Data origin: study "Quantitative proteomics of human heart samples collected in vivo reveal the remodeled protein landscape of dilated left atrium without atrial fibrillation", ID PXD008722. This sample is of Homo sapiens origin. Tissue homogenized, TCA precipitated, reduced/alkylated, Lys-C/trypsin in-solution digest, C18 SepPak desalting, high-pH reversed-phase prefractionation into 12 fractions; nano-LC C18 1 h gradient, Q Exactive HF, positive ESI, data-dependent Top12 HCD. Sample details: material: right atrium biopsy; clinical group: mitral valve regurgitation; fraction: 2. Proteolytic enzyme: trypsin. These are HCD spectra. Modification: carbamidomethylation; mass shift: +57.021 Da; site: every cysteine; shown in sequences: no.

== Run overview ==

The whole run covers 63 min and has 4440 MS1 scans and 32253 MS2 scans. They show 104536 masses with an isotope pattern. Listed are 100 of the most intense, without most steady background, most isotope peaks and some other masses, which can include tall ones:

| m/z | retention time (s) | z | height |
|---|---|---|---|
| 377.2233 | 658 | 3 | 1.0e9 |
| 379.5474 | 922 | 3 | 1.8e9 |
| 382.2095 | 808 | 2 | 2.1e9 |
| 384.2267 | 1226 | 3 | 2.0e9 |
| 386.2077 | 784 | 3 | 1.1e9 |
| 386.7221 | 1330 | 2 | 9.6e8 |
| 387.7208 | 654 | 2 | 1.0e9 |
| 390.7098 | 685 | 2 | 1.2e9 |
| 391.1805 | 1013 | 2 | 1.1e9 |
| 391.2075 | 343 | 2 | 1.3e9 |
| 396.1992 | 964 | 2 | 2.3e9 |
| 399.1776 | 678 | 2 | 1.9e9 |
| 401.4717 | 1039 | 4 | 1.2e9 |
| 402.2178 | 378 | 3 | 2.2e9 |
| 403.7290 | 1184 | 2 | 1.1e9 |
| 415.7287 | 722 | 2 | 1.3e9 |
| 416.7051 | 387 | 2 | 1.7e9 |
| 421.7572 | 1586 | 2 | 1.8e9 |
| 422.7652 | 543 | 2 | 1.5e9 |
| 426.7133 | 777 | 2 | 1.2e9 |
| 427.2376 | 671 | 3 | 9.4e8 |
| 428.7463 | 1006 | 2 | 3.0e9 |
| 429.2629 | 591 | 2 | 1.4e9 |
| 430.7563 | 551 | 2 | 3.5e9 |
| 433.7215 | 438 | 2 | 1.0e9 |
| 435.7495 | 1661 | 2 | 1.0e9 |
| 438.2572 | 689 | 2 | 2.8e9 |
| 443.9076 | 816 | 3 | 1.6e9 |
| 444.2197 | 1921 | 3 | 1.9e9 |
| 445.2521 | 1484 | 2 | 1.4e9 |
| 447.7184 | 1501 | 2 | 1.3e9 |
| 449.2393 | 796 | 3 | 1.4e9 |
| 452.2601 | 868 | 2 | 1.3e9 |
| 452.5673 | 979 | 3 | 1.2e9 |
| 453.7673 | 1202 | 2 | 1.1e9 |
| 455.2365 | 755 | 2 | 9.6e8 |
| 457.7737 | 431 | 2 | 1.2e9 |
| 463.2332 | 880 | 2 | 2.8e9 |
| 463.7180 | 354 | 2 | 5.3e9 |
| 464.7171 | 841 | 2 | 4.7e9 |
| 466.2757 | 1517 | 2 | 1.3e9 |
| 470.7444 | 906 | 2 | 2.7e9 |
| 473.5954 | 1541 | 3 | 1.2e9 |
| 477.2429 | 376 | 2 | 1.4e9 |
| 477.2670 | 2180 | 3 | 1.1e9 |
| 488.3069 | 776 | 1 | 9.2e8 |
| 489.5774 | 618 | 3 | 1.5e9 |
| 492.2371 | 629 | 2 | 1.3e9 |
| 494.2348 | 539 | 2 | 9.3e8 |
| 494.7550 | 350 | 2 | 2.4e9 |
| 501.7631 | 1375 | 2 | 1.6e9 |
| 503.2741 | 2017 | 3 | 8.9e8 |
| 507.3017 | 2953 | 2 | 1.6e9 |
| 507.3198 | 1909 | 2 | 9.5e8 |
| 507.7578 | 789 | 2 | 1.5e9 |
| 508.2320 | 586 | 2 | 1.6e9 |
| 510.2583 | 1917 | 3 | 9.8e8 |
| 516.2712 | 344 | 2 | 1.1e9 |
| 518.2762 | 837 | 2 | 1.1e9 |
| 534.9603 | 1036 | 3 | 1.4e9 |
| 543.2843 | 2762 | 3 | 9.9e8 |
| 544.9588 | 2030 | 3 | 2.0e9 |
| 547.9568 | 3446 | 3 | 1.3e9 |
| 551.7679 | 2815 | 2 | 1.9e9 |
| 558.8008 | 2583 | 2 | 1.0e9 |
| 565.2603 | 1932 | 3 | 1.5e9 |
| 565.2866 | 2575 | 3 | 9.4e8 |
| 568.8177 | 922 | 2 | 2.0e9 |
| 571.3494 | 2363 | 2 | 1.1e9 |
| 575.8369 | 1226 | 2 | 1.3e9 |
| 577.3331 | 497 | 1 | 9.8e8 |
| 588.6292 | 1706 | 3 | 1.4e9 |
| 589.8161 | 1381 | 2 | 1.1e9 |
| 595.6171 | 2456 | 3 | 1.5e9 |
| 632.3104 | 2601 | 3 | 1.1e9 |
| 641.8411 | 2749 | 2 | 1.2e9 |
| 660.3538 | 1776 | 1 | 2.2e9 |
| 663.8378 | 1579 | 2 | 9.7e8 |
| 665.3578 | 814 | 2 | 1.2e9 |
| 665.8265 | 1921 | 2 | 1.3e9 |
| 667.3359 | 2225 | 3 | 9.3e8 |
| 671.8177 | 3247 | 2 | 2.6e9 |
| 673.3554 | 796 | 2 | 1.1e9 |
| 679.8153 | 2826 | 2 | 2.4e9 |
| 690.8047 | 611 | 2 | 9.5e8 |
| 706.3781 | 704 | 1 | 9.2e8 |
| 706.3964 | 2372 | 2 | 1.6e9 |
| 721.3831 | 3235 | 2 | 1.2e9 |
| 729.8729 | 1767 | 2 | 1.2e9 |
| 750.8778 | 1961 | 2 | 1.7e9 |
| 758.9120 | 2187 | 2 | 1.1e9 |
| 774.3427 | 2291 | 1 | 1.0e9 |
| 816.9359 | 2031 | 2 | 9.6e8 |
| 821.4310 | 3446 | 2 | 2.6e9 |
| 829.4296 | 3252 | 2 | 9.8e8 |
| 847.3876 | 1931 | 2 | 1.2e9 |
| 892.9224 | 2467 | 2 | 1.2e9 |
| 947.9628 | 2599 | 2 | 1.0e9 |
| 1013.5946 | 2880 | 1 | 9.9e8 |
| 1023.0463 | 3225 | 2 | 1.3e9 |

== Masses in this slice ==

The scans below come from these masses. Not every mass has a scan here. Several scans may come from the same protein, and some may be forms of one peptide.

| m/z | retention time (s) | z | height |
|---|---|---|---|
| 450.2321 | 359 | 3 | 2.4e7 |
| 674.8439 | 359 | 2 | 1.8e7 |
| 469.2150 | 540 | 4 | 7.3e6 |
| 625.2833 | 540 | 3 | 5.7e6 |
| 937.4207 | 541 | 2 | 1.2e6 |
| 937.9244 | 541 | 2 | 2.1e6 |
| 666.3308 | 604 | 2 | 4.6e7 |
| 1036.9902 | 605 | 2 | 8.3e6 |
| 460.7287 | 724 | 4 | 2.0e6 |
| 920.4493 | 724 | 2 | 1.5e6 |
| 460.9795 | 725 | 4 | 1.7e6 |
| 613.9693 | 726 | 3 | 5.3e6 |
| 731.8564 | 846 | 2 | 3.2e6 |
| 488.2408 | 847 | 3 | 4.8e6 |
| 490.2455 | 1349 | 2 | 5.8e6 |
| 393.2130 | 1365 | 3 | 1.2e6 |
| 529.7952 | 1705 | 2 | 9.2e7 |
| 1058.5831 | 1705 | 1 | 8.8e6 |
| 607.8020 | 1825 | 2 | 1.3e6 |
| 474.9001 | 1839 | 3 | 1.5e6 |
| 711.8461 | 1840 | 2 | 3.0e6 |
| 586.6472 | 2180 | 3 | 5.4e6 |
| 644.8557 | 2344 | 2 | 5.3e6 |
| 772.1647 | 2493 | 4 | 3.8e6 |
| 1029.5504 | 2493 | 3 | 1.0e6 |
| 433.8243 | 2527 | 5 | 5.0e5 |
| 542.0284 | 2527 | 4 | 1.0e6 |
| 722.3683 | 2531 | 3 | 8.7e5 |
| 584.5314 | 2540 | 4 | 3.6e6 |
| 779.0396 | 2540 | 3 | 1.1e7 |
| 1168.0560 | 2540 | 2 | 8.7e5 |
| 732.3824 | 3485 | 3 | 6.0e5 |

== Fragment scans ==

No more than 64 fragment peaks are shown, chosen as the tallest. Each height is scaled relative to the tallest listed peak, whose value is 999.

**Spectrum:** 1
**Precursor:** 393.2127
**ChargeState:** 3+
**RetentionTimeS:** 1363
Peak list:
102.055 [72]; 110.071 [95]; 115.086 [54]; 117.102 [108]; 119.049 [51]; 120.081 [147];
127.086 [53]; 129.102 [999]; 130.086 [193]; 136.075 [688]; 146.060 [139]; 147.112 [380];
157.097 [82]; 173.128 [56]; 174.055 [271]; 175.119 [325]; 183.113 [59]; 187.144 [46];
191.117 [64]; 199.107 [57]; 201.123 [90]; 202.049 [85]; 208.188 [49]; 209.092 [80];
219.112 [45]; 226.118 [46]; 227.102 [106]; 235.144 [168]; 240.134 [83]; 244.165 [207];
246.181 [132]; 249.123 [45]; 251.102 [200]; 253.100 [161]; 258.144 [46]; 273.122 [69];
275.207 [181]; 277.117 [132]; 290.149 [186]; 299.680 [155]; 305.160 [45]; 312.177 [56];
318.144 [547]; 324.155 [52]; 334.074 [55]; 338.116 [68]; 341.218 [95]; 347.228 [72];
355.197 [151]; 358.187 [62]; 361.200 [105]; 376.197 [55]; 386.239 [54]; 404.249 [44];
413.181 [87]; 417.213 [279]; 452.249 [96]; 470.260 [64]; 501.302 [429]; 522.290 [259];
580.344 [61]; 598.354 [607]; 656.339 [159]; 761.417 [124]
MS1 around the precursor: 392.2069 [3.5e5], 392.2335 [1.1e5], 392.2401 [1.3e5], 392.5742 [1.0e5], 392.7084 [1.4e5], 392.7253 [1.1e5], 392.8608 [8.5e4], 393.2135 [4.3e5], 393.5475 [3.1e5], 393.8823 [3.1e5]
Assignments: 102.055 = E immonium, 129.102 = y(1)-H2O, 130.086 = y(1)-NH3, 136.075 = Y immonium, 147.112 = y(1), 275.207 = y(2), 290.149 = a(2), 299.680 = y(5)++, 318.144 = b(2), 324.155 = int PPE, 355.197 = int PEK, 386.239 = y(3)-H2O, 404.249 = y(3), 417.213 = b(3), 452.249 = int PPEK, 501.302 = y(4), 580.344 = y(5)-H2O, 598.354 = y(5), 761.417 = y(6)
Rank 1: VW[Dioxidation]VYPPEKK
Assignment confidence: fairly high, 90%
Also possible: none close
Protein: Hemopexin (HPX, P02790)

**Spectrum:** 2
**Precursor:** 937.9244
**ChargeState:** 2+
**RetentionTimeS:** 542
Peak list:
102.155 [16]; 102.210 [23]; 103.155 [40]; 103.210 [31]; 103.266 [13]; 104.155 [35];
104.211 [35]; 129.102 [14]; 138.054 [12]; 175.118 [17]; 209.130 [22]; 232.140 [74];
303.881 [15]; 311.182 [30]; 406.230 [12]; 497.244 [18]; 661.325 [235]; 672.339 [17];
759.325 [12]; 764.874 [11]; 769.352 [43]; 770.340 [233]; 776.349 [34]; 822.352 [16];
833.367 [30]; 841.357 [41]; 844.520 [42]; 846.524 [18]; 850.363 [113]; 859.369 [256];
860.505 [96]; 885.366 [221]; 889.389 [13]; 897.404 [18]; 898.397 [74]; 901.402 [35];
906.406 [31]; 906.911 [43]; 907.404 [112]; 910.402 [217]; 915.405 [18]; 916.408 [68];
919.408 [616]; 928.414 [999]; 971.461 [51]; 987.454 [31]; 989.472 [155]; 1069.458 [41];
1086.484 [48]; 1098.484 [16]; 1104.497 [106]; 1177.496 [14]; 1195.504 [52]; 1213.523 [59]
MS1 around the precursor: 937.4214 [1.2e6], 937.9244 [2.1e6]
Assignments: 175.118 = y(1), 232.140 = y(2), 311.182 = b(3), 497.244 = b(5), 661.325 = y(7), 759.325 = y(8)-NH3, 770.340 = b(8), 776.349 = y(8), 841.357 = b(18)-H2O++, 850.363 = b(18)++, 885.366 = b(9), 928.414 = precursor-H2O++, 971.461 = y(10)-H2O, 989.472 = y(10), 1086.484 = y(11)-H2O, 1098.484 = b(11), 1104.497 = y(11), 1195.504 = b(12)-H2O, 1213.523 = b(12)
Rank 1: GPRGETGDDGRDGVGSEGR selected as M+1
Assignment confidence: fairly high, 90%
Also possible: none close
Protein: Collagen alpha-3(VI) chain (COL6A3, P12111)

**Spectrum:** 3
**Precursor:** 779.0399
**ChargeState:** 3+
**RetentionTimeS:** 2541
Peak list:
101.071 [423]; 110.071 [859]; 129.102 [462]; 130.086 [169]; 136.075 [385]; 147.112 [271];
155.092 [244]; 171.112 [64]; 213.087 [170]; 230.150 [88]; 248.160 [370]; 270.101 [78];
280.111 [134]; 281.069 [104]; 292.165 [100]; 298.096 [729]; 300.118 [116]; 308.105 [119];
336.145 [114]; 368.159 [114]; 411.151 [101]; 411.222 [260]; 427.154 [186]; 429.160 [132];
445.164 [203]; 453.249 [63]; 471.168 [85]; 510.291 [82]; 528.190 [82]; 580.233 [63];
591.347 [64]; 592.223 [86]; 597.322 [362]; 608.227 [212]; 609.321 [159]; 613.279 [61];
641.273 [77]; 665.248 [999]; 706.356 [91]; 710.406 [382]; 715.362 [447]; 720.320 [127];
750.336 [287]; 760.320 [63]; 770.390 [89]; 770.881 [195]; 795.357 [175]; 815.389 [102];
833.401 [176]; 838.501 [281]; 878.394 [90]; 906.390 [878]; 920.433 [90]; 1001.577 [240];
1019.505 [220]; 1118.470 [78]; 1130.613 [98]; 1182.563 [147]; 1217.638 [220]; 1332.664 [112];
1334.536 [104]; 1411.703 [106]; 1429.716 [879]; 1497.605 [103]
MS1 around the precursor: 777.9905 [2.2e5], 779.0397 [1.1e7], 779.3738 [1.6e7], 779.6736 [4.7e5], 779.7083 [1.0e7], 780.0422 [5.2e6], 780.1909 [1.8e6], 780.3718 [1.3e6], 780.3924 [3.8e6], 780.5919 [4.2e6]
Assignments: 101.071 = Q immonium, 110.071 = H immonium, 129.102 = y(1)-H2O, 130.086 = y(1)-NH3, 136.075 = Y immonium, 147.112 = y(1), 171.112 = int GL, 213.087 = int PD, 230.150 = y(2)-H2O, 248.160 = y(2), 270.101 = a(2), 280.111 = int CF-CO, 292.165 = int YK, 298.096 = b(2), 300.118 = int PDS, 308.105 = int CF, 368.159 = int FYG, 411.222 = y(3), 427.154 = b(3)-H2O, 429.160 = int PDSE, 445.164 = b(3), 471.168 = int CFY, 510.291 = y(4), 528.190 = int CFYG, 580.233 = a(4), 592.223 = int PDSEY, 597.322 = y(5), 608.227 = b(4), 609.321 = y(10)++, 665.248 = b(5), 706.356 = y(12)-H2O++, 710.406 = y(6), 715.362 = y(12)++, 720.320 = int PDSEYK, 760.320 = b(6)-H2O, 770.390 = y(13)-H2O++, 770.881 = y(13)-NH3++, 838.501 = y(7), 878.394 = a(7), 906.390 = b(7), 1019.505 = y(17)++, 1118.470 = b(9), 1130.613 = y(9), 1217.638 = y(10), 1332.664 = y(11), 1334.536 = b(11), 1411.703 = y(12)-H2O, 1429.716 = y(12), 1497.605 = b(12)
Rank 1: HCFYGLQPDSEYKISVYTK
Assignment confidence: high, 99%
Also possible: none close
Protein: Collagen alpha-1(XIV) chain (COL14A1, Q05707)

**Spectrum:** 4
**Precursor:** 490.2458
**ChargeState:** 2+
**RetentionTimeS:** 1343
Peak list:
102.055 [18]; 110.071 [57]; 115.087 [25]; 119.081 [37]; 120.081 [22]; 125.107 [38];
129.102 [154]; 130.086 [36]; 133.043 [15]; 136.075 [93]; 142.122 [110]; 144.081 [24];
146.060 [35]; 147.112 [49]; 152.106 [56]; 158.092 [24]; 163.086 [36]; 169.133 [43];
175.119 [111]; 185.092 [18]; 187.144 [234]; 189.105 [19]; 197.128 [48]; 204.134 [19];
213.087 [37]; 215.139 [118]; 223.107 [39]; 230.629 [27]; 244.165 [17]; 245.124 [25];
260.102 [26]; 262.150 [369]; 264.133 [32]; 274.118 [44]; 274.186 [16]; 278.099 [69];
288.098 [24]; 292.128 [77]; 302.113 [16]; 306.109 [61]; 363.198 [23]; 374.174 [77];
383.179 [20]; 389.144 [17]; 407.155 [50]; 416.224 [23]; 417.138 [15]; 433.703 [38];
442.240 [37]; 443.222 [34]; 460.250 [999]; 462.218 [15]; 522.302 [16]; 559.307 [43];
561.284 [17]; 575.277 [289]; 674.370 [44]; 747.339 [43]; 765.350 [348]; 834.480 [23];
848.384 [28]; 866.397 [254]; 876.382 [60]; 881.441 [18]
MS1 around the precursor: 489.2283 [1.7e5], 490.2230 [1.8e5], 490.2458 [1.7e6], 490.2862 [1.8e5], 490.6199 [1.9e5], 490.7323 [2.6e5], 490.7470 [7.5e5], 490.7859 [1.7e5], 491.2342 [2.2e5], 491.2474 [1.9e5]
Assignments: 158.092 = y(1)-NH3, 175.119 = y(1), 185.092 = int DP-CO, 187.144 = a(2), 197.128 = b(2)-H2O, 213.087 = int DP, 215.139 = b(2), 230.629 = y(4)++, 245.124 = y(2)-NH3, 262.150 = y(2), 264.133 = int TW[Trp->Kynurenin]-CO, 274.118 = int TW[Trp->Kynurenin]-H2O, 292.128 = int TW[Trp->Kynurenin], 306.109 = int W[Trp->Kynurenin]D, 363.198 = y(3), 374.174 = y(6)-H2O++, 383.179 = y(6)++, 389.144 = int TW[Trp->Kynurenin]D-H2O, 407.155 = int TW[Trp->Kynurenin]D, 433.703 = y(7)++, 442.240 = y(4)-H2O, 443.222 = y(4)-NH3, 460.250 = y(4), 575.277 = y(5), 747.339 = y(6)-H2O, 765.350 = y(6), 848.384 = y(7)-H2O, 866.397 = y(7)
Rank 1: LTW[Trp->Kynurenin]DPTSR
Assignment confidence: fairly high, 90%
Also possible: none close
Protein: Collagen alpha-1(XIV) chain (COL14A1, Q05707)

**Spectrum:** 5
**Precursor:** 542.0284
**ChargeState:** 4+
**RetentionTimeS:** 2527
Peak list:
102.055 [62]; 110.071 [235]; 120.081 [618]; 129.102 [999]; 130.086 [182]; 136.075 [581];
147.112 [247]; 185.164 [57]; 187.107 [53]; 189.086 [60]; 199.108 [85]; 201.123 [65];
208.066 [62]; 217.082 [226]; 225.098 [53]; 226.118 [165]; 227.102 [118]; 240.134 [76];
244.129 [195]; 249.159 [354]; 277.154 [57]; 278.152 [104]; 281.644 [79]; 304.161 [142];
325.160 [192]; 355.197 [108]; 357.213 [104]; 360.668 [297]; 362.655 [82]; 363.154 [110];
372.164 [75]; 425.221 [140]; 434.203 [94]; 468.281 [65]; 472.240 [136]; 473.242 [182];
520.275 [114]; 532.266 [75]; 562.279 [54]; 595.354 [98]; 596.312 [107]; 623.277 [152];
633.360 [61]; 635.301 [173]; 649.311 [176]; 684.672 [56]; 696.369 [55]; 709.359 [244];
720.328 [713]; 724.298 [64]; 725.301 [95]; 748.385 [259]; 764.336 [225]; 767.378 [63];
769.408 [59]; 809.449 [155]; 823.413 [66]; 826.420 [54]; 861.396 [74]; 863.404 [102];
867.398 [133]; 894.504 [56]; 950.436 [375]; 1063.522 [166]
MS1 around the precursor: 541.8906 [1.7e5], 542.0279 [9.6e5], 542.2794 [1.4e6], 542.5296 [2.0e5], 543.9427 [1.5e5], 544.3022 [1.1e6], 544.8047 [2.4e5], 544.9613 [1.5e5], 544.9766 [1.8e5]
Assignments: 102.055 = E immonium, 110.071 = H immonium, 120.081 = F immonium, 129.102 = y(1)-H2O, 130.086 = y(1)-NH3, 136.075 = Y immonium, 147.112 = y(1), 187.107 = int SV, 199.108 = int PE-CO, 201.123 = int LS, 225.098 = int SH, 227.102 = int PE, 244.129 = int DK, 249.159 = a(2), 277.154 = b(2), 278.152 = y(2), 281.644 = y(4)++, 325.160 = y(5)++, 355.197 = int PEK, 357.213 = int DKI, 372.164 = int SHF, 425.221 = y(3), 468.281 = int PEKL, 472.240 = int DKID, 473.242 = y(12)+++, 520.275 = b(4), 532.266 = y(9)++, 562.279 = y(4), 596.312 = y(10)++, 633.360 = b(5), 649.311 = y(5), 684.672 = y(17)+++, 709.359 = y(12)++, 748.385 = b(6), 764.336 = y(6), 823.413 = y(14)++, 863.404 = y(7), 950.436 = y(8), 1063.522 = y(9)
Rank 1: LYDKIDPEKLSVN[Deamidated]SHFMK
Assignment confidence: high, 99%
Also possible: none close
Protein: Acyl carrier protein, mitochondrial (NDUFAB1, O14561)

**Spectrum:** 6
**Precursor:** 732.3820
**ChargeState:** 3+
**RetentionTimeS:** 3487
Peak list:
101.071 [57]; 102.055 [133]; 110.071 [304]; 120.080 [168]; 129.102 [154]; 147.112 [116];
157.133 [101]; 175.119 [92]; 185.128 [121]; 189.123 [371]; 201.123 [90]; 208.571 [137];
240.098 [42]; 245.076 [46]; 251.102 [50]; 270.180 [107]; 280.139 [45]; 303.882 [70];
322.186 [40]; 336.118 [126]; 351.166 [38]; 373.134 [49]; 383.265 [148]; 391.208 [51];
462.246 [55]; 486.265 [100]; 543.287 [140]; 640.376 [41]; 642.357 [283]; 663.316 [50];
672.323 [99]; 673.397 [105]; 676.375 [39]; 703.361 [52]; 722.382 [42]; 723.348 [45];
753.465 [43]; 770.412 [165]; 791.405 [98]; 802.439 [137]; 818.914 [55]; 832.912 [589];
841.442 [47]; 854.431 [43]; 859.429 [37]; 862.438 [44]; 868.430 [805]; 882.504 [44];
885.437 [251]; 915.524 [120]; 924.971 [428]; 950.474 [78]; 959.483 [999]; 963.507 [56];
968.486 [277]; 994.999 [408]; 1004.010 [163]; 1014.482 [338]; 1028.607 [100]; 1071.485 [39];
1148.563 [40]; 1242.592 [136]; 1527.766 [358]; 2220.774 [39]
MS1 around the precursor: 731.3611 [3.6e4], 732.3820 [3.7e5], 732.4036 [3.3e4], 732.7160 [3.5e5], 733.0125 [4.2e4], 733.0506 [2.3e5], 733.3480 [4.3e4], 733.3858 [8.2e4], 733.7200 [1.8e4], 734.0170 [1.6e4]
Assignments: 101.071 = Q immonium, 102.055 = E immonium, 110.071 = H immonium, 157.133 = int LA-CO, 185.128 = int LA, 189.123 = y(2), 201.123 = int SL, 245.076 = int DE, 280.139 = int AHA, 322.186 = int LAH, 373.134 = int QDE, 486.265 = b(4), 543.287 = b(5), 642.357 = b(6), 663.316 = b(12)-H2O++, 672.323 = b(12)++, 770.412 = b(7), 832.912 = b(15)++, 859.429 = b(16)-H2O++, 868.430 = b(16)++, 885.437 = b(8), 924.971 = b(17)++, 959.483 = b(18)-H2O++, 968.486 = b(18)++, 994.999 = b(19)-H2O++, 1004.010 = b(19)++, 1014.482 = b(9), 1242.592 = b(11), 1527.766 = b(14)
Rank 1: RSLEGVQDELDTLAHALSAIG
Assignment confidence: high, 99%
Also possible: none close
Protein: Tyrosine 3-monooxygenase (TH, P07101)

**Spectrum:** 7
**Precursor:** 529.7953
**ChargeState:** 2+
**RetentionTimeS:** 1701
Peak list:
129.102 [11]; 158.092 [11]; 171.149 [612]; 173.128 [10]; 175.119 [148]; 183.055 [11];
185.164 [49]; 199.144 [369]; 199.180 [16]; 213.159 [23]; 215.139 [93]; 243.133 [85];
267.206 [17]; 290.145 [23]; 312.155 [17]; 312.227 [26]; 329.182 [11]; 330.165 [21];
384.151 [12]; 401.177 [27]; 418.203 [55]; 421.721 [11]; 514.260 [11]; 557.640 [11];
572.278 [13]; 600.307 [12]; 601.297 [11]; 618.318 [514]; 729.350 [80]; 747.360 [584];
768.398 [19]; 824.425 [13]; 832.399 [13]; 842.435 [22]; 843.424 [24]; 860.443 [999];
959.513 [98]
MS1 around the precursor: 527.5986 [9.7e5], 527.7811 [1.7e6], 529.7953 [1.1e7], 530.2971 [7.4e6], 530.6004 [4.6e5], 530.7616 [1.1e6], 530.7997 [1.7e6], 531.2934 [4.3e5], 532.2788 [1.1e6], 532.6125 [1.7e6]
Assignments: 158.092 = y(1)-NH3, 171.149 = a(2), 175.119 = y(1), 185.164 = int VI-CO, 199.144 = b(2), 213.159 = int VI, 215.139 = int IE-CO, 243.133 = int IE, 290.145 = y(2), 312.155 = int IES-H2O, 312.227 = b(3), 329.182 = int SLQ, 330.165 = int IES, 401.177 = y(3)-NH3, 418.203 = y(3), 421.721 = y(7)-H2O++, 514.260 = y(4)-NH3, 600.307 = y(5)-H2O, 601.297 = y(5)-NH3, 618.318 = y(5), 729.350 = y(6)-H2O, 747.360 = y(6), 842.435 = y(7)-H2O, 843.424 = y(7)-NH3, 860.443 = y(7), 959.513 = y(8)
Rank 1: VVIESLQDR
Assignment confidence: high, 99%
Also possible: none close
Protein: Collagen alpha-1(XIV) chain (COL14A1, Q05707)

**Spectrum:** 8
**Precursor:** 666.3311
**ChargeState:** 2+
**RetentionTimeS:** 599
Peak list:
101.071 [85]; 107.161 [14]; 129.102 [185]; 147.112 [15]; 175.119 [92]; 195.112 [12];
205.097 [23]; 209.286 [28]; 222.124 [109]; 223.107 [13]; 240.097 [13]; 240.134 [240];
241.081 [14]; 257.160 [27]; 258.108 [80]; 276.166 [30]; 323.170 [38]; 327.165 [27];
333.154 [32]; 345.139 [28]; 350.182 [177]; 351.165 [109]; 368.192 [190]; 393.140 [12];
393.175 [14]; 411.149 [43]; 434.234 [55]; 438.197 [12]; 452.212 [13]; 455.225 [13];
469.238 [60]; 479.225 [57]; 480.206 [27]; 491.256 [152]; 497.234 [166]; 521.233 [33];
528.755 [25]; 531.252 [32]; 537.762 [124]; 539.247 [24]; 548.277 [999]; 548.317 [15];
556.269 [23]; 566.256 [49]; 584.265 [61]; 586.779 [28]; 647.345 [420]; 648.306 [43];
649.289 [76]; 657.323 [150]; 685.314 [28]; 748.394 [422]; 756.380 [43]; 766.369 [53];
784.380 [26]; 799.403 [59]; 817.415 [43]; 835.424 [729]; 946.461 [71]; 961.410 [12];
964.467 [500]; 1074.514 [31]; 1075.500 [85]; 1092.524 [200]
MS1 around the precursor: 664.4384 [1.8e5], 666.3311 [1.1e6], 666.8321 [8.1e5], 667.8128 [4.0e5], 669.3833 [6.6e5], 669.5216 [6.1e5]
Assignments: 101.071 = Q immonium, 175.119 = y(1), 222.124 = b(2)-H2O, 223.107 = b(2)-NH3, 240.097 = int QE-H2O, 240.134 = b(2), 257.160 = int KQ, 258.108 = int QE, 276.166 = y(2), 345.139 = int QES, 350.182 = b(3)-H2O, 351.165 = b(3)-NH3, 368.192 = b(3), 434.234 = y(4), 469.238 = a(4), 479.225 = b(4)-H2O, 480.206 = b(4)-NH3, 491.256 = y(5), 497.234 = b(4), 528.755 = b(11)++, 531.252 = y(6)-NH3, 537.762 = y(11)-H2O++, 548.277 = y(6), 556.269 = a(5), 566.256 = b(5)-H2O, 584.265 = b(5), 647.345 = y(7), 657.323 = precursor-H2O++, 685.314 = b(6), 748.394 = y(8), 766.369 = b(7)-H2O, 784.380 = b(7), 817.415 = y(9)-H2O, 835.424 = y(9), 946.461 = y(10)-H2O, 964.467 = y(10), 1074.514 = y(11)-H2O, 1075.500 = y(11)-NH3, 1092.524 = y(11)
Rank 1: [Gln->pyro-Glu]-QKQESTVGGGTTR
Assignment confidence: high, 99%
Also possible: none close
Protein: Collagen alpha-1(XIV) chain (COL14A1, Q05707)

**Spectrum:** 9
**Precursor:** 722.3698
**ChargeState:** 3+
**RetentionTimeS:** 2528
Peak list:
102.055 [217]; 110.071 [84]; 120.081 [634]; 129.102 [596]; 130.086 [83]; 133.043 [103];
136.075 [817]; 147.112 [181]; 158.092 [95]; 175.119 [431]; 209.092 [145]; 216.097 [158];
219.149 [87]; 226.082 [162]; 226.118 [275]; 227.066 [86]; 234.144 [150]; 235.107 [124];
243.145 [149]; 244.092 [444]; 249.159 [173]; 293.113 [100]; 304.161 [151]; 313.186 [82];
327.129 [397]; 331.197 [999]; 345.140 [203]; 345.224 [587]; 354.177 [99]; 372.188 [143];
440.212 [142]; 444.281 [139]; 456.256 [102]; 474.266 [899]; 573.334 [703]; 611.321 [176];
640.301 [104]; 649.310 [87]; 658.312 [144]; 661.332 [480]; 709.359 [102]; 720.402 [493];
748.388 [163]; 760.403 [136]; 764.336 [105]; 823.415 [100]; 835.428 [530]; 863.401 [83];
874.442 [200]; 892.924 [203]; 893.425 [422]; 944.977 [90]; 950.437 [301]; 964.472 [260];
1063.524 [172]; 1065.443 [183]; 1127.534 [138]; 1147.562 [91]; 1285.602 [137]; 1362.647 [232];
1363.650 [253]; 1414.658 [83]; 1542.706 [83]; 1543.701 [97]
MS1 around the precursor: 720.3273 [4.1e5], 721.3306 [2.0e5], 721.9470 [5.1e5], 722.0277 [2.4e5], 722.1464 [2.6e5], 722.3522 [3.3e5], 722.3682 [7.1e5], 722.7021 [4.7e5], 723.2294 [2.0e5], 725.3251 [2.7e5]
Same neutral mass as scan 5, at another charge and at about the same time. The peaks in common include scan 5's y(1), y(5), y(6), y(7), y(8), y(9), y(12)++ and y(14)++.
Assignments: 102.055 = E immonium, 110.071 = H immonium, 120.081 = F immonium, 129.102 = y(1)-H2O, 130.086 = y(1)-NH3, 136.075 = Y immonium, 147.112 = y(1), 249.159 = a(2), 649.310 = y(5), 709.359 = y(12)++, 748.388 = b(6), 764.336 = y(6), 823.415 = y(14)++, 863.401 = y(7), 944.977 = y(16)++, 950.437 = y(8), 1063.524 = y(9)
Rank 1: LYDKIDPEKLSVN[Deamidated]SHFMK
Assignment confidence: high, 98%
Also possible: none close
Protein: Acyl carrier protein, mitochondrial (NDUFAB1, O14561)

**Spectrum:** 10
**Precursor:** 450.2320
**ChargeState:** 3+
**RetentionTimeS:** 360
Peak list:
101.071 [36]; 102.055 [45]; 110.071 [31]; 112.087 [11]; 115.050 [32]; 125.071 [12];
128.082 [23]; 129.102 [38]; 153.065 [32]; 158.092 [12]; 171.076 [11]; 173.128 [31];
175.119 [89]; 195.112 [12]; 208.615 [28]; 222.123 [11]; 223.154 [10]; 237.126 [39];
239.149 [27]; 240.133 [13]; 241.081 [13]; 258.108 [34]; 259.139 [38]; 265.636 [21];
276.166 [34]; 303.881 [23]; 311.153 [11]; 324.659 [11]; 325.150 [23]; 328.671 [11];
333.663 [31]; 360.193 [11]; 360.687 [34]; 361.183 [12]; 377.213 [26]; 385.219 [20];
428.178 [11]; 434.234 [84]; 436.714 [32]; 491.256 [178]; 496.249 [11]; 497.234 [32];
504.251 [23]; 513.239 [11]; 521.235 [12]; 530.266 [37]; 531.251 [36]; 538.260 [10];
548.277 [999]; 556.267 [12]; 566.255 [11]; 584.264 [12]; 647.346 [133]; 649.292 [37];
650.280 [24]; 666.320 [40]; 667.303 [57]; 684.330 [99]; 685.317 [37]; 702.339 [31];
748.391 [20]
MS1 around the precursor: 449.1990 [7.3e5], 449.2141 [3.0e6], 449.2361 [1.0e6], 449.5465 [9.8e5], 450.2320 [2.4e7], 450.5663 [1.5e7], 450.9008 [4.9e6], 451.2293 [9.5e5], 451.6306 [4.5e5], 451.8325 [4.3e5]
Relative to scan 8, this peptide measures about 17.03 Da heavier. The peaks in common include that scan's y(1), y(2), y(4), y(5), y(6), y(7) and y(8). Moved by the same mass: that scan's b(3) to 385.219, b(6) to 702.339.
Assignments: 101.071 = a(1), 102.055 = E immonium, 112.087 = R-NH3 immonium, 115.050 = int GG, 158.092 = y(1)-NH3, 175.119 = y(1), 208.615 = y(4)-H2O++, 237.126 = y(5)-H2O++, 239.149 = b(2)-H2O, 240.133 = b(2)-NH3, 258.108 = int QE, 259.139 = y(2)-NH3, 265.636 = y(6)-H2O++, 276.166 = y(2), 377.213 = y(3), 385.219 = b(3), 434.234 = y(4), 491.256 = y(5), 496.249 = b(4)-H2O, 497.234 = b(4)-NH3, 530.266 = y(6)-H2O, 531.251 = y(6)-NH3, 548.277 = y(6), 584.264 = b(5)-NH3, 647.346 = y(7), 684.330 = b(6)-H2O, 685.317 = b(6)-NH3, 702.339 = b(6), 748.391 = y(8)
Rank 1: QKQESTVGGGTTR
Assignment confidence: high, 99%
Also possible: none close
Protein: Collagen alpha-1(XIV) chain (COL14A1, Q05707)

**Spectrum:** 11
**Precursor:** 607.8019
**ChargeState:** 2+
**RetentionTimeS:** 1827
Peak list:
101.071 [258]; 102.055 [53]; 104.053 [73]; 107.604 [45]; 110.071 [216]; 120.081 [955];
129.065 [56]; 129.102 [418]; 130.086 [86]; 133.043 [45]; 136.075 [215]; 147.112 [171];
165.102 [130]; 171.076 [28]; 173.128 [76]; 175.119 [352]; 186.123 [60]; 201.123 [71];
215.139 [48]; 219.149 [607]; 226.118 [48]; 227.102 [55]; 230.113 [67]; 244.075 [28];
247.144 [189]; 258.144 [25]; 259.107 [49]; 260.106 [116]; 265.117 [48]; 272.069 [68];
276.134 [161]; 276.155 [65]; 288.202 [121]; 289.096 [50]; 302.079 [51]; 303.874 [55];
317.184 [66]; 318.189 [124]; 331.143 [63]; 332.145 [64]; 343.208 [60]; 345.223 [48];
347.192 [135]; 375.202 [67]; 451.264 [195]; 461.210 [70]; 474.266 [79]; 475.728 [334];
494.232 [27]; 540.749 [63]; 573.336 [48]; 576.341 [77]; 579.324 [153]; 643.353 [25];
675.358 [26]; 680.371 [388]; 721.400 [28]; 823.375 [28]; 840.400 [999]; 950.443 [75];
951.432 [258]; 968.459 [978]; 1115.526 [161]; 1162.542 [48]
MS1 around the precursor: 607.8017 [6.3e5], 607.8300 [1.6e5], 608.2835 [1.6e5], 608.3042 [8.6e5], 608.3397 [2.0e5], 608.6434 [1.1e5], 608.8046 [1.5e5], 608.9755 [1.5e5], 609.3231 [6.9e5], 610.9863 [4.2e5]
Assignments: 101.071 = Q immonium, 120.081 = F immonium, 133.043 = C(cam) immonium, 136.075 = Y immonium, 175.119 = y(1), 219.149 = a(2), 230.113 = int TQ, 247.144 = b(2), 276.134 = int FQ, 288.202 = y(2), 289.096 = int QC, 375.202 = b(3), 451.264 = y(3), 475.728 = y(7)-H2O++, 579.324 = y(4), 680.371 = y(5), 823.375 = y(6)-NH3, 840.400 = y(6), 950.443 = y(7)-H2O, 951.432 = y(7)-NH3, 968.459 = y(7), 1115.526 = y(8)
Rank 1: VFQCTQYIR
Assignment confidence: high, 99%
Also possible: none close
Protein: Tyrosine 3-monooxygenase (TH, P07101)

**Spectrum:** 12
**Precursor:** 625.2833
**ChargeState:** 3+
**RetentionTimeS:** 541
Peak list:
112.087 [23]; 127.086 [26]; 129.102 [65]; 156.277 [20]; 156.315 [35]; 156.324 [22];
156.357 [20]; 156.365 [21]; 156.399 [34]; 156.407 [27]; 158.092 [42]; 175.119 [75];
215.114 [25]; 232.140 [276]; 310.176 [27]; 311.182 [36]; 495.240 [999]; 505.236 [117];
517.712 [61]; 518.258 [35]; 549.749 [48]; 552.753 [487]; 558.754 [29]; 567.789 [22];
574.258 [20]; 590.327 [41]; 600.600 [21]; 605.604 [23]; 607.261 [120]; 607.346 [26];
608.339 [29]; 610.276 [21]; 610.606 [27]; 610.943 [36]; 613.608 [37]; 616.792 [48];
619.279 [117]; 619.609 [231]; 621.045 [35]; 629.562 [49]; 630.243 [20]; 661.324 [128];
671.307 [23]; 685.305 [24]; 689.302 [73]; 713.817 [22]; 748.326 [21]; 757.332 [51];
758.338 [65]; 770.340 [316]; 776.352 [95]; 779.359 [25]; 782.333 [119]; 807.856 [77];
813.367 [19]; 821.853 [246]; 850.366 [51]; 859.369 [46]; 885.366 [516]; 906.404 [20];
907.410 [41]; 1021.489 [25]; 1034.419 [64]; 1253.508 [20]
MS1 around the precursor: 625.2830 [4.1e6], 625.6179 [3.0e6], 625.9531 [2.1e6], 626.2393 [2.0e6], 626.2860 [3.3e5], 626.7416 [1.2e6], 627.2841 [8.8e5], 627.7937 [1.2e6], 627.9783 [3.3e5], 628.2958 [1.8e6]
Assignments: 112.087 = R-NH3 immonium, 127.086 = a(2), 158.092 = y(1)-NH3, 175.119 = y(1), 215.114 = y(2)-NH3, 232.140 = y(2), 311.182 = b(3), 495.240 = y(10)++, 505.236 = y(5), 549.749 = b(11)++, 552.753 = y(11)++, 607.261 = b(12)++, 619.279 = precursor-H2O+++, 619.609 = precursor-NH3+++, 661.324 = y(7), 685.305 = b(14)++, 689.302 = y(14)++, 713.817 = b(15)++, 748.326 = b(16)-H2O++, 757.332 = b(16)++, 758.338 = y(8)-H2O, 770.340 = b(8), 776.352 = y(8), 782.333 = y(16)++, 821.853 = b(17)++, 850.366 = b(18)++, 885.366 = b(9), 1253.508 = b(13)-NH3
Rank 1: GPRGETGDDGRDGVGSEGR
Assignment confidence: high, 99%
Also possible: none close
Protein: Collagen alpha-3(VI) chain (COL6A3, P12111)

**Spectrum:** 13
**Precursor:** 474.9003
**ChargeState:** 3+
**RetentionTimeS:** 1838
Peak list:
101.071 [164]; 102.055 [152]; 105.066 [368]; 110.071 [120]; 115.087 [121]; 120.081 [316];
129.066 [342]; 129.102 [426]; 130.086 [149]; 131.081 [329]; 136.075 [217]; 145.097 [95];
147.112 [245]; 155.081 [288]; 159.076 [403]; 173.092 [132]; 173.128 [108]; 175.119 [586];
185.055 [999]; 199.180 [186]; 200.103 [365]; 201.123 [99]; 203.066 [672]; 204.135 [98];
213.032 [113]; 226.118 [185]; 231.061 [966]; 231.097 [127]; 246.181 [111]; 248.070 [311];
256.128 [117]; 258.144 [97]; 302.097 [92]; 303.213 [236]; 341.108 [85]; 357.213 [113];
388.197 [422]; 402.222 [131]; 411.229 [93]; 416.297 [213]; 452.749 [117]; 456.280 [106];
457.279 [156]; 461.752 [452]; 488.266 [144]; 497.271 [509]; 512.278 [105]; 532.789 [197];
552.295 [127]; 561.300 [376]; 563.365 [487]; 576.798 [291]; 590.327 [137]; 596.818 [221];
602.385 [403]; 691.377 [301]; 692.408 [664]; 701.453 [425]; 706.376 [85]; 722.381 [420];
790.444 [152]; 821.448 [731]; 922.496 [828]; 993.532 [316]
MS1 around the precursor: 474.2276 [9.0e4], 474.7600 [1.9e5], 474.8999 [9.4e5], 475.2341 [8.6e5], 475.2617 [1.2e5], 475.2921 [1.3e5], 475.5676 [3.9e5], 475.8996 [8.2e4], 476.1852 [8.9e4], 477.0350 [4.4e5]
Assignments: 101.071 = int AG-CO, 102.055 = E immonium, 120.081 = F immonium, 129.066 = int AG, 145.097 = int AT-CO, 155.081 = int AT-H2O, 173.092 = int AT, 175.119 = y(1), 200.103 = int AGA, 203.066 = a(2), 231.061 = b(2), 231.097 = int TE, 302.097 = b(3), 303.213 = y(2), 341.108 = b(4)-H2O, 402.222 = y(6)-H2O++, 411.229 = y(6)++, 416.297 = y(3), 452.749 = y(7)-H2O++, 461.752 = y(7)++, 488.266 = y(8)-H2O++, 497.271 = y(8)++, 532.789 = y(9)++, 552.295 = y(10)-H2O++, 561.300 = y(10)++, 563.365 = y(4), 596.818 = y(11)++, 692.408 = y(5), 821.448 = y(6), 922.496 = y(7), 993.532 = y(8)
Rank 1: DN[Deamidated]AGAATEEFIKR
Assignment confidence: high, 98%
Also possible: none close
Protein: Fructose-bisphosphate aldolase C (ALDOC, P09972)

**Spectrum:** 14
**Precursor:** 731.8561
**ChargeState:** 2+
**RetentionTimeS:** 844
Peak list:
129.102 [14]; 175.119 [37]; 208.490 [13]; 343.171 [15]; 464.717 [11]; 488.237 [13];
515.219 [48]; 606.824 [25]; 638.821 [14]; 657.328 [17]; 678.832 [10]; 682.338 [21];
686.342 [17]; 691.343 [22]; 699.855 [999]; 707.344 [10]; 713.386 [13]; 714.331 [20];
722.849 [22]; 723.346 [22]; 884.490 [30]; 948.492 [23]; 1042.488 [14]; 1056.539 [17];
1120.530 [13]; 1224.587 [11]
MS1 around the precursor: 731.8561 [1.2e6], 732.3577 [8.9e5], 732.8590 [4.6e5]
Assignments: 175.119 = y(1), 343.171 = b(3), 515.219 = b(5), 606.824 = y(11)-CH4SO++, 638.821 = y(11)++, 699.855 = precursor-CH4SO++, 707.344 = y(6), 722.849 = precursor-H2O++, 723.346 = precursor-NH3++, 884.490 = y(8)-CH4SO, 948.492 = y(8), 1042.488 = b(10), 1056.539 = y(10)-CH4SO, 1120.530 = y(10), 1224.587 = b(12)-CH4SO
Rank 1: GERGDLQSQAM[Oxidation]VR
Assignment confidence: fairly high, 90%
Also possible: none close
Protein: Collagen alpha-1(XIV) chain (COL14A1, Q05707)

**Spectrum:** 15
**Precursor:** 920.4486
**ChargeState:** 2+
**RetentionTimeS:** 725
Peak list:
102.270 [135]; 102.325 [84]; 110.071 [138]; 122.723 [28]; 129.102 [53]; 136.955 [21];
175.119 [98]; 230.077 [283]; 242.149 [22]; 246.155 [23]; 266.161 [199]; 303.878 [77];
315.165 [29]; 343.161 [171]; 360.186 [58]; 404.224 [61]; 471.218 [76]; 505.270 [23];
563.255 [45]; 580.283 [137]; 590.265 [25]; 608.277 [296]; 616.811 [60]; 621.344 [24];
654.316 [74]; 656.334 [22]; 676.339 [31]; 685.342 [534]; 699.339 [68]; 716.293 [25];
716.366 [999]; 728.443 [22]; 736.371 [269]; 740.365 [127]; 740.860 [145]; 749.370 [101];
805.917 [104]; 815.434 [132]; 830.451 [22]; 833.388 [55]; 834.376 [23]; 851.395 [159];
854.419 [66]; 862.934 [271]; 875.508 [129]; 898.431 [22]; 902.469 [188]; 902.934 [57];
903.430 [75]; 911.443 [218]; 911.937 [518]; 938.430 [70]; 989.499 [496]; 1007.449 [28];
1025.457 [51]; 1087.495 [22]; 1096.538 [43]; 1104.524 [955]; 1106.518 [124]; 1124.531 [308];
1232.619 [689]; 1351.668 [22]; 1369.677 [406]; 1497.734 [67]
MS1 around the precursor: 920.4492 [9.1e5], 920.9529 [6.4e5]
Assignments: 110.071 = H immonium, 175.119 = y(1), 230.077 = b(2), 242.149 = int LQ, 246.155 = y(2), 266.161 = int HK, 315.165 = a(3), 343.161 = b(3), 404.224 = y(4), 471.218 = b(4), 505.270 = y(5), 580.283 = a(5), 590.265 = b(5)-H2O, 608.277 = b(5), 616.811 = y(12)++, 676.339 = y(13)-H2O++, 685.342 = y(13)++, 699.339 = y(7)-NH3, 716.366 = y(7), 736.371 = b(6), 740.365 = y(14)-H2O++, 740.860 = y(14)-NH3++, 749.370 = y(14)++, 805.917 = y(15)++, 815.434 = y(8), 833.388 = b(16)++, 834.376 = b(7)-NH3, 851.395 = b(7), 854.419 = y(16)-NH3++, 862.934 = y(16)++, 902.469 = y(9), 911.443 = precursor-H2O++, 911.937 = precursor-NH3++, 938.430 = b(8), 989.499 = y(10), 1007.449 = b(9)-H2O, 1025.457 = b(9), 1087.495 = y(11)-NH3, 1096.538 = a(10), 1104.524 = y(11), 1106.518 = b(10)-H2O, 1124.531 = b(10), 1232.619 = y(12), 1351.668 = y(13)-H2O, 1369.677 = y(13), 1497.734 = y(14)
Rank 1: DNLQHKDSSVPNTGTAR
Assignment confidence: high, 99%
Also possible: none close
Protein: Complement C5 (C5, P01031)

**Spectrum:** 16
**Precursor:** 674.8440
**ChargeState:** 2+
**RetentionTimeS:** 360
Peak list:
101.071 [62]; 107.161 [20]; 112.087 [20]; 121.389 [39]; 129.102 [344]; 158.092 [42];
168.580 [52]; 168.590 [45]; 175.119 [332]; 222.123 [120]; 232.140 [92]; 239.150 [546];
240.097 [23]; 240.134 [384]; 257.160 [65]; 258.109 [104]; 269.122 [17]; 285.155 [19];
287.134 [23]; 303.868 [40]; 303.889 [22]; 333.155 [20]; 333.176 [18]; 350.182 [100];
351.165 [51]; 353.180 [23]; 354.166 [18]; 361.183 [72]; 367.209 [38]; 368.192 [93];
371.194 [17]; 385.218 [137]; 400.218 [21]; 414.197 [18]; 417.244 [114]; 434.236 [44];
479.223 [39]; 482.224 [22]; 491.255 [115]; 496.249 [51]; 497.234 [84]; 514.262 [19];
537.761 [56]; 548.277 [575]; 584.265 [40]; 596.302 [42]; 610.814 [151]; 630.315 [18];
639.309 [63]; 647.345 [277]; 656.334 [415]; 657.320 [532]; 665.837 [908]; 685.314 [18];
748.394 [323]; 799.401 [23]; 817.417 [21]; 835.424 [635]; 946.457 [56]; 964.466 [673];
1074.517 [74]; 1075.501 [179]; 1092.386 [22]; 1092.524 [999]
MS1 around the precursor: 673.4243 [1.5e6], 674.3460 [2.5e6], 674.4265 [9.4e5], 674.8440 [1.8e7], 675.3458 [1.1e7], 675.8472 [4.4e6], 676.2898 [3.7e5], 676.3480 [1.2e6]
The same neutral mass as scan 10, at another charge and at about the same time. Shared peaks include that scan's b(3), y(1), y(4), y(5), y(6), y(7) and y(8).
Assignments: 101.071 = a(1), 112.087 = R-NH3 immonium, 158.092 = y(1)-NH3, 175.119 = y(1), 239.150 = b(2)-H2O, 240.097 = int QE-H2O, 240.134 = b(2)-NH3, 257.160 = b(2), 258.109 = int QE, 367.209 = b(3)-H2O, 368.192 = b(3)-NH3, 385.218 = b(3), 434.236 = y(4), 491.255 = y(5), 496.249 = b(4)-H2O, 497.234 = b(4)-NH3, 514.262 = b(4), 537.761 = y(11)-H2O++, 548.277 = y(6), 584.265 = b(5)-NH3, 610.814 = y(12)++, 630.315 = y(7)-NH3, 647.345 = y(7), 665.837 = precursor-H2O++, 685.314 = b(6)-NH3, 748.394 = y(8), 817.417 = y(9)-H2O, 835.424 = y(9), 946.457 = y(10)-H2O, 964.466 = y(10), 1074.517 = y(11)-H2O, 1075.501 = y(11)-NH3, 1092.524 = y(11)
Rank 1: QKQESTVGGGTTR
Assignment confidence: high, 99%
Also possible: none close
Protein: Collagen alpha-1(XIV) chain (COL14A1, Q05707)

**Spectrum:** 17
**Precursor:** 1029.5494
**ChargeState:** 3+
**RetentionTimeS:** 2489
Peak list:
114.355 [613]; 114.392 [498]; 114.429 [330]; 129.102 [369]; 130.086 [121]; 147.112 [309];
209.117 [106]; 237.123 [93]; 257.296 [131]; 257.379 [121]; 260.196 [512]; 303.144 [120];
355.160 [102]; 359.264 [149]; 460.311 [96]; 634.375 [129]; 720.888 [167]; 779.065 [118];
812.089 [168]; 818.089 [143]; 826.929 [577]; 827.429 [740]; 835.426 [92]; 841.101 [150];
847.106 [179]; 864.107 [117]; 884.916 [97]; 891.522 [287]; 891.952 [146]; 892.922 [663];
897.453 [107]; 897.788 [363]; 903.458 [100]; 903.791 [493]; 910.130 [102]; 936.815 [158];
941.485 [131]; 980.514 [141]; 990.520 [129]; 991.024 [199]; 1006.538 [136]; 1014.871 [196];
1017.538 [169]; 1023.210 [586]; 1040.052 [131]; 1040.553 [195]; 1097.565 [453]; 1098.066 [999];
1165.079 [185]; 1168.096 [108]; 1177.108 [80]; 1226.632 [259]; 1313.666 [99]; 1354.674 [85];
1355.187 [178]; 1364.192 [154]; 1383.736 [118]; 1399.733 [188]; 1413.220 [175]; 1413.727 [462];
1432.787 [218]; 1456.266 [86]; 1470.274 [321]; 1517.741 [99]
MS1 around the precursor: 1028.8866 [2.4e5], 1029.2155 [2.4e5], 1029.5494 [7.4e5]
Assignments: 129.102 = y(1)-H2O, 130.086 = y(1)-NH3, 147.112 = y(1), 260.196 = y(2), 303.144 = b(2)-NH3, 359.264 = y(3), 460.311 = y(4), 634.375 = y(6), 720.888 = b(12)++, 826.929 = b(14)++, 827.429 = b(14)++ M+1, 941.485 = b(7), 990.520 = b(17)++, 991.024 = b(17)++ M+1, 1006.538 = y(10), 1023.210 = precursor-NH3+++, 1040.052 = b(18)++, 1040.553 = b(18)++ M+1, 1097.565 = b(19)++, 1098.066 = b(19)++ M+1, 1168.096 = b(21)-NH3++, 1354.674 = b(25)-H2O++, 1355.187 = b(25)-NH3++, 1413.220 = b(26)++, 1413.727 = b(26)++ M+1, 1432.787 = y(14)
Rank 1: YRVVYYPTRGGKPDEVVVDGTVSSTVLK selected as M+2
Assignment confidence: fairly high, 90%
Also possible: none close
Protein: Collagen alpha-1(XIV) chain (COL14A1, Q05707)

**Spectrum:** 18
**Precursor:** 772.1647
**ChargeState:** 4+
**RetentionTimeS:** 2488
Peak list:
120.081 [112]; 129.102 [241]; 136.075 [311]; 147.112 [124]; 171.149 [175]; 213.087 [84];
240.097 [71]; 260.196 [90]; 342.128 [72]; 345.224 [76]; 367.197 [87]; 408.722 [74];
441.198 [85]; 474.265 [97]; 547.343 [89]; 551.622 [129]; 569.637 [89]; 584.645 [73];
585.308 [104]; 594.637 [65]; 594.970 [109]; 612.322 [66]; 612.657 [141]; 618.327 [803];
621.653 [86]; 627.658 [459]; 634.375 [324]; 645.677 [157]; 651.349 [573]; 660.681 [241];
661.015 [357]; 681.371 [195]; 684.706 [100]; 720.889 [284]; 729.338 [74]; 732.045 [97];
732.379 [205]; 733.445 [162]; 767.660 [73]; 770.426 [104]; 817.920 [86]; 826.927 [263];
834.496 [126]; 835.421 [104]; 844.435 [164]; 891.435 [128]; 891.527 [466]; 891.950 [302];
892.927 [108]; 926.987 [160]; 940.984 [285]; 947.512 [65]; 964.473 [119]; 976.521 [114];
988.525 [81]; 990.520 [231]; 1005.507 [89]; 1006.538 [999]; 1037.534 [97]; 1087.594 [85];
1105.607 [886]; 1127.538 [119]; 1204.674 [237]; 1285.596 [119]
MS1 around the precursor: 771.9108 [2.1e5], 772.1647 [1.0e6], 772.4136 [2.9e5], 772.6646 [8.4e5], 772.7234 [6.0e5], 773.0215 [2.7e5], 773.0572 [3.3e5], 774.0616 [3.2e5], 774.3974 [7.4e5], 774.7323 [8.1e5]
Assignments: 129.102 = y(1)-H2O, 136.075 = Y immonium, 147.112 = y(1), 213.087 = int PD, 260.196 = y(2), 342.128 = int PDE, 441.198 = int PDEV, 547.343 = y(5), 551.622 = b(14)+++, 594.637 = b(15)+++, 594.970 = b(15)+++ M+1, 627.658 = b(16)+++, 634.375 = y(6), 660.681 = b(17)+++, 661.015 = b(17)+++ M+1, 681.371 = b(5), 720.889 = b(12)++, 732.045 = b(19)+++, 732.379 = b(19)+++ M+1, 733.445 = y(7), 767.660 = precursor-NH3++++, 817.920 = b(14)-H2O++, 826.927 = b(14)++, 834.496 = y(8), 844.435 = b(6), 940.984 = b(16)++, 988.525 = y(10)-H2O, 990.520 = b(17)++, 1006.538 = y(10), 1087.594 = y(11)-H2O, 1105.607 = y(11), 1204.674 = y(12)
Rank 1: YRVVYYPTRGGKPDEVVVDGTVSSTVLK selected as M+1
Assignment confidence: high, 99%
Also possible: none close
Protein: Collagen alpha-1(XIV) chain (COL14A1, Q05707)

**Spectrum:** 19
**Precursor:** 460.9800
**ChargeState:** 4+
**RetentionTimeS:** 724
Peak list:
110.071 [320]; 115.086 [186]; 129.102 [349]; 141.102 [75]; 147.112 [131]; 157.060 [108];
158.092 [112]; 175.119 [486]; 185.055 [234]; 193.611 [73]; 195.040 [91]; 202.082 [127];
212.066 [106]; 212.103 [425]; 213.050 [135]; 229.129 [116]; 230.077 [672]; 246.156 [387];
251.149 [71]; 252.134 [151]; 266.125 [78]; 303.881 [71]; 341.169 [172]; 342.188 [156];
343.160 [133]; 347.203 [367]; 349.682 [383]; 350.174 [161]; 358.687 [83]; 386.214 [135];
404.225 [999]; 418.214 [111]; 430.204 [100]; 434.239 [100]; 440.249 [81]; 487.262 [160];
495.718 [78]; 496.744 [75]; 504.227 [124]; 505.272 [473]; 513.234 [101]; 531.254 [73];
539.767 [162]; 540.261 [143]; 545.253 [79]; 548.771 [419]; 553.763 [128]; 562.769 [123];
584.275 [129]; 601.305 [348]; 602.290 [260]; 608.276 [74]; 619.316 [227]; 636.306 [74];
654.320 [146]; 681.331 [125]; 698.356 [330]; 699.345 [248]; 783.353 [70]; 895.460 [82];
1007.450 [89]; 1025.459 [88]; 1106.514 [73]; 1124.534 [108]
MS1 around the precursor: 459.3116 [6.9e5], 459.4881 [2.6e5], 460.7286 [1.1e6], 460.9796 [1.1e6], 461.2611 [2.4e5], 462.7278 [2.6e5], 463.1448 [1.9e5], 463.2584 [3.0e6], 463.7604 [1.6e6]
Assignments: 110.071 = H immonium, 158.092 = y(1)-NH3, 175.119 = y(1), 193.611 = y(4)-H2O++, 202.082 = a(2), 212.066 = b(2)-H2O, 212.103 = int PN, 213.050 = b(2)-NH3, 229.129 = y(2)-NH3, 230.077 = b(2), 246.156 = y(2), 266.125 = int QH, 343.160 = b(3), 347.203 = y(3), 349.682 = y(7)-H2O++, 350.174 = y(7)-NH3++, 358.687 = y(7)++, 386.214 = y(4)-H2O, 404.225 = y(4), 487.262 = y(5)-H2O, 504.227 = b(9)-H2O++, 505.272 = y(5), 513.234 = b(9)++, 553.763 = b(10)-H2O++, 562.769 = b(10)++, 601.305 = y(6)-H2O, 602.290 = y(6)-NH3, 608.276 = b(5), 619.316 = y(6), 698.356 = y(7)-H2O, 699.345 = y(7)-NH3, 1007.450 = b(9)-H2O, 1025.459 = b(9), 1106.514 = b(10)-H2O, 1124.534 = b(10)
Rank 1: DNLQHKDSSVPNTGTAR selected as M+1
Assignment confidence: high, 99%
Also possible: none close
Protein: Complement C5 (C5, P01031)

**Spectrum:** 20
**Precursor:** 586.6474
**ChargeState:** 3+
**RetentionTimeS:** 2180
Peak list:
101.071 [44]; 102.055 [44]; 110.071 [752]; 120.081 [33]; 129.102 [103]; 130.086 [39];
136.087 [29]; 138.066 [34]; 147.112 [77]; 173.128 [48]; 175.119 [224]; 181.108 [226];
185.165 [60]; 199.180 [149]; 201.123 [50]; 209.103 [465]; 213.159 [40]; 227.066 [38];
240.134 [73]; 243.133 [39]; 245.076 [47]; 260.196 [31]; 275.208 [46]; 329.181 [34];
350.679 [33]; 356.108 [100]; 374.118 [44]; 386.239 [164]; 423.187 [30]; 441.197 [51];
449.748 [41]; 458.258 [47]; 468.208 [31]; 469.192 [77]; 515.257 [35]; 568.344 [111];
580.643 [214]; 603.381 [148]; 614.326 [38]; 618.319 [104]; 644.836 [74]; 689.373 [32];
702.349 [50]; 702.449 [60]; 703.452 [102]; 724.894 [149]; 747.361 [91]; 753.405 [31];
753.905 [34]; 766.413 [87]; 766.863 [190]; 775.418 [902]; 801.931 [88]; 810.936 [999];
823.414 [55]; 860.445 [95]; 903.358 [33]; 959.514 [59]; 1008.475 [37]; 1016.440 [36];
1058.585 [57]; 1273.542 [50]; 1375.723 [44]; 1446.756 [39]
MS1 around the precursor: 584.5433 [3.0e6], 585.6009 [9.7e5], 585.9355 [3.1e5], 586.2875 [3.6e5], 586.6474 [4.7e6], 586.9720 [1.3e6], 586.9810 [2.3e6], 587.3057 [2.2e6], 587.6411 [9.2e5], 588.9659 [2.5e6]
Against scan 7, the neutral mass is about 699.34 Da heavier. Shared peaks include that scan's y(1), y(5), y(6), y(7) and y(8).
Assignments: 101.071 = Q immonium, 102.055 = E immonium, 110.071 = H immonium, 173.128 = int SL-CO, 175.119 = y(1), 181.108 = a(2), 185.165 = int VI-CO, 201.123 = int SL, 209.103 = b(2), 213.159 = int VI, 243.133 = int IE, 329.181 = int SLQ, 350.679 = b(6)++, 449.748 = b(8)++, 580.643 = precursor-H2O+++, 614.326 = b(11)++, 618.319 = y(5), 689.373 = y(11)++, 724.894 = y(12)++, 747.361 = y(6), 766.413 = y(13)-H2O++, 775.418 = y(13)++, 801.931 = y(14)-H2O++, 810.936 = y(14)++, 860.445 = y(7), 959.514 = y(8), 1058.585 = y(9)
Rank 1: HATAYRVVIESLQDR
Assignment confidence: high, 99%
Also possible: none close
Protein: Collagen alpha-1(XIV) chain (COL14A1, Q05707)

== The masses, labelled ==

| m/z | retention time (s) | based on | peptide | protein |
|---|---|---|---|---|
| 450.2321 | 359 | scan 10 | QKQESTVGGGTTR | COL14A1 |
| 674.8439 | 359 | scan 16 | QKQESTVGGGTTR | COL14A1 |
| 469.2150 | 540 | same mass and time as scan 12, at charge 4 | GPRGETGDDGRDGVGSEGR | COL6A3 |
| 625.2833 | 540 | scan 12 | GPRGETGDDGRDGVGSEGR | COL6A3 |
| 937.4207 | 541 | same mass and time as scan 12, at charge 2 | GPRGETGDDGRDGVGSEGR | COL6A3 |
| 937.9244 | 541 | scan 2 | GPRGETGDDGRDGVGSEGR selected as M+1 | COL6A3 |
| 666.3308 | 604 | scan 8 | [Gln->pyro-Glu]-QKQESTVGGGTTR | COL14A1 |
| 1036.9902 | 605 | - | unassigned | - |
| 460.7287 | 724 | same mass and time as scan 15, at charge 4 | DNLQHKDSSVPNTGTAR | C5 |
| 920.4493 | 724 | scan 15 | DNLQHKDSSVPNTGTAR | C5 |
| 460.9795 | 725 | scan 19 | DNLQHKDSSVPNTGTAR selected as M+1 | C5 |
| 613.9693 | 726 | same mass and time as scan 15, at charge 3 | DNLQHKDSSVPNTGTAR | C5 |
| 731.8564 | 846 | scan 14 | GERGDLQSQAM[Oxidation]VR | COL14A1 |
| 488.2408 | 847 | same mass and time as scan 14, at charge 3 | GERGDLQSQAM[Oxidation]VR | COL14A1 |
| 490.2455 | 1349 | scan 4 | LTW[Trp->Kynurenin]DPTSR | COL14A1 |
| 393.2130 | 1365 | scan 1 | VW[Dioxidation]VYPPEKK | HPX |
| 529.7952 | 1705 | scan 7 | VVIESLQDR | COL14A1 |
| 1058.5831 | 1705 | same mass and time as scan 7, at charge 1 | VVIESLQDR | COL14A1 |
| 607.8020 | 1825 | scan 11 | VFQCTQYIR | TH |
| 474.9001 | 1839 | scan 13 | DN[Deamidated]AGAATEEFIKR | ALDOC |
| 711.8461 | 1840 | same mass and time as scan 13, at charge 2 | DN[Deamidated]AGAATEEFIKR | ALDOC |
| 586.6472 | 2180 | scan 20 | HATAYRVVIESLQDR | COL14A1 |
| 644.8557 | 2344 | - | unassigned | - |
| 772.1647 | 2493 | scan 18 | YRVVYYPTRGGKPDEVVVDGTVSSTVLK selected as M+1 | COL14A1 |
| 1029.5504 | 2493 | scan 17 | YRVVYYPTRGGKPDEVVVDGTVSSTVLK selected as M+2 | COL14A1 |
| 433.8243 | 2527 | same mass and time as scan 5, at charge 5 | LYDKIDPEKLSVN[Deamidated]SHFMK | NDUFAB1 |
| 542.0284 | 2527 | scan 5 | LYDKIDPEKLSVN[Deamidated]SHFMK | NDUFAB1 |
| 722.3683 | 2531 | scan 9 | LYDKIDPEKLSVN[Deamidated]SHFMK | NDUFAB1 |
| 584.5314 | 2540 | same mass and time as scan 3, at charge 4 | HCFYGLQPDSEYKISVYTK | COL14A1 |
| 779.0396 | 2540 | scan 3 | HCFYGLQPDSEYKISVYTK | COL14A1 |
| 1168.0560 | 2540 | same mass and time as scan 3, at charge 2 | HCFYGLQPDSEYKISVYTK | COL14A1 |
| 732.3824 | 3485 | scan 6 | RSLEGVQDELDTLAHALSAIG | TH |

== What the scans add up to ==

- Scans 3, 4, 7, 8, 10, 14, 16, 17, 18 and 20: 7 peptides of Collagen alpha-1(XIV) chain (COL14A1, Q05707). These scans cover residues 383-410, 553-560, 944-990 and 1605-1617 of its 1796 residues.
- Scans 6 and 11: 2 peptides of Tyrosine 3-monooxygenase (TH, P07101). These scans cover residues 338-346 and 508-528 of its 528 residues.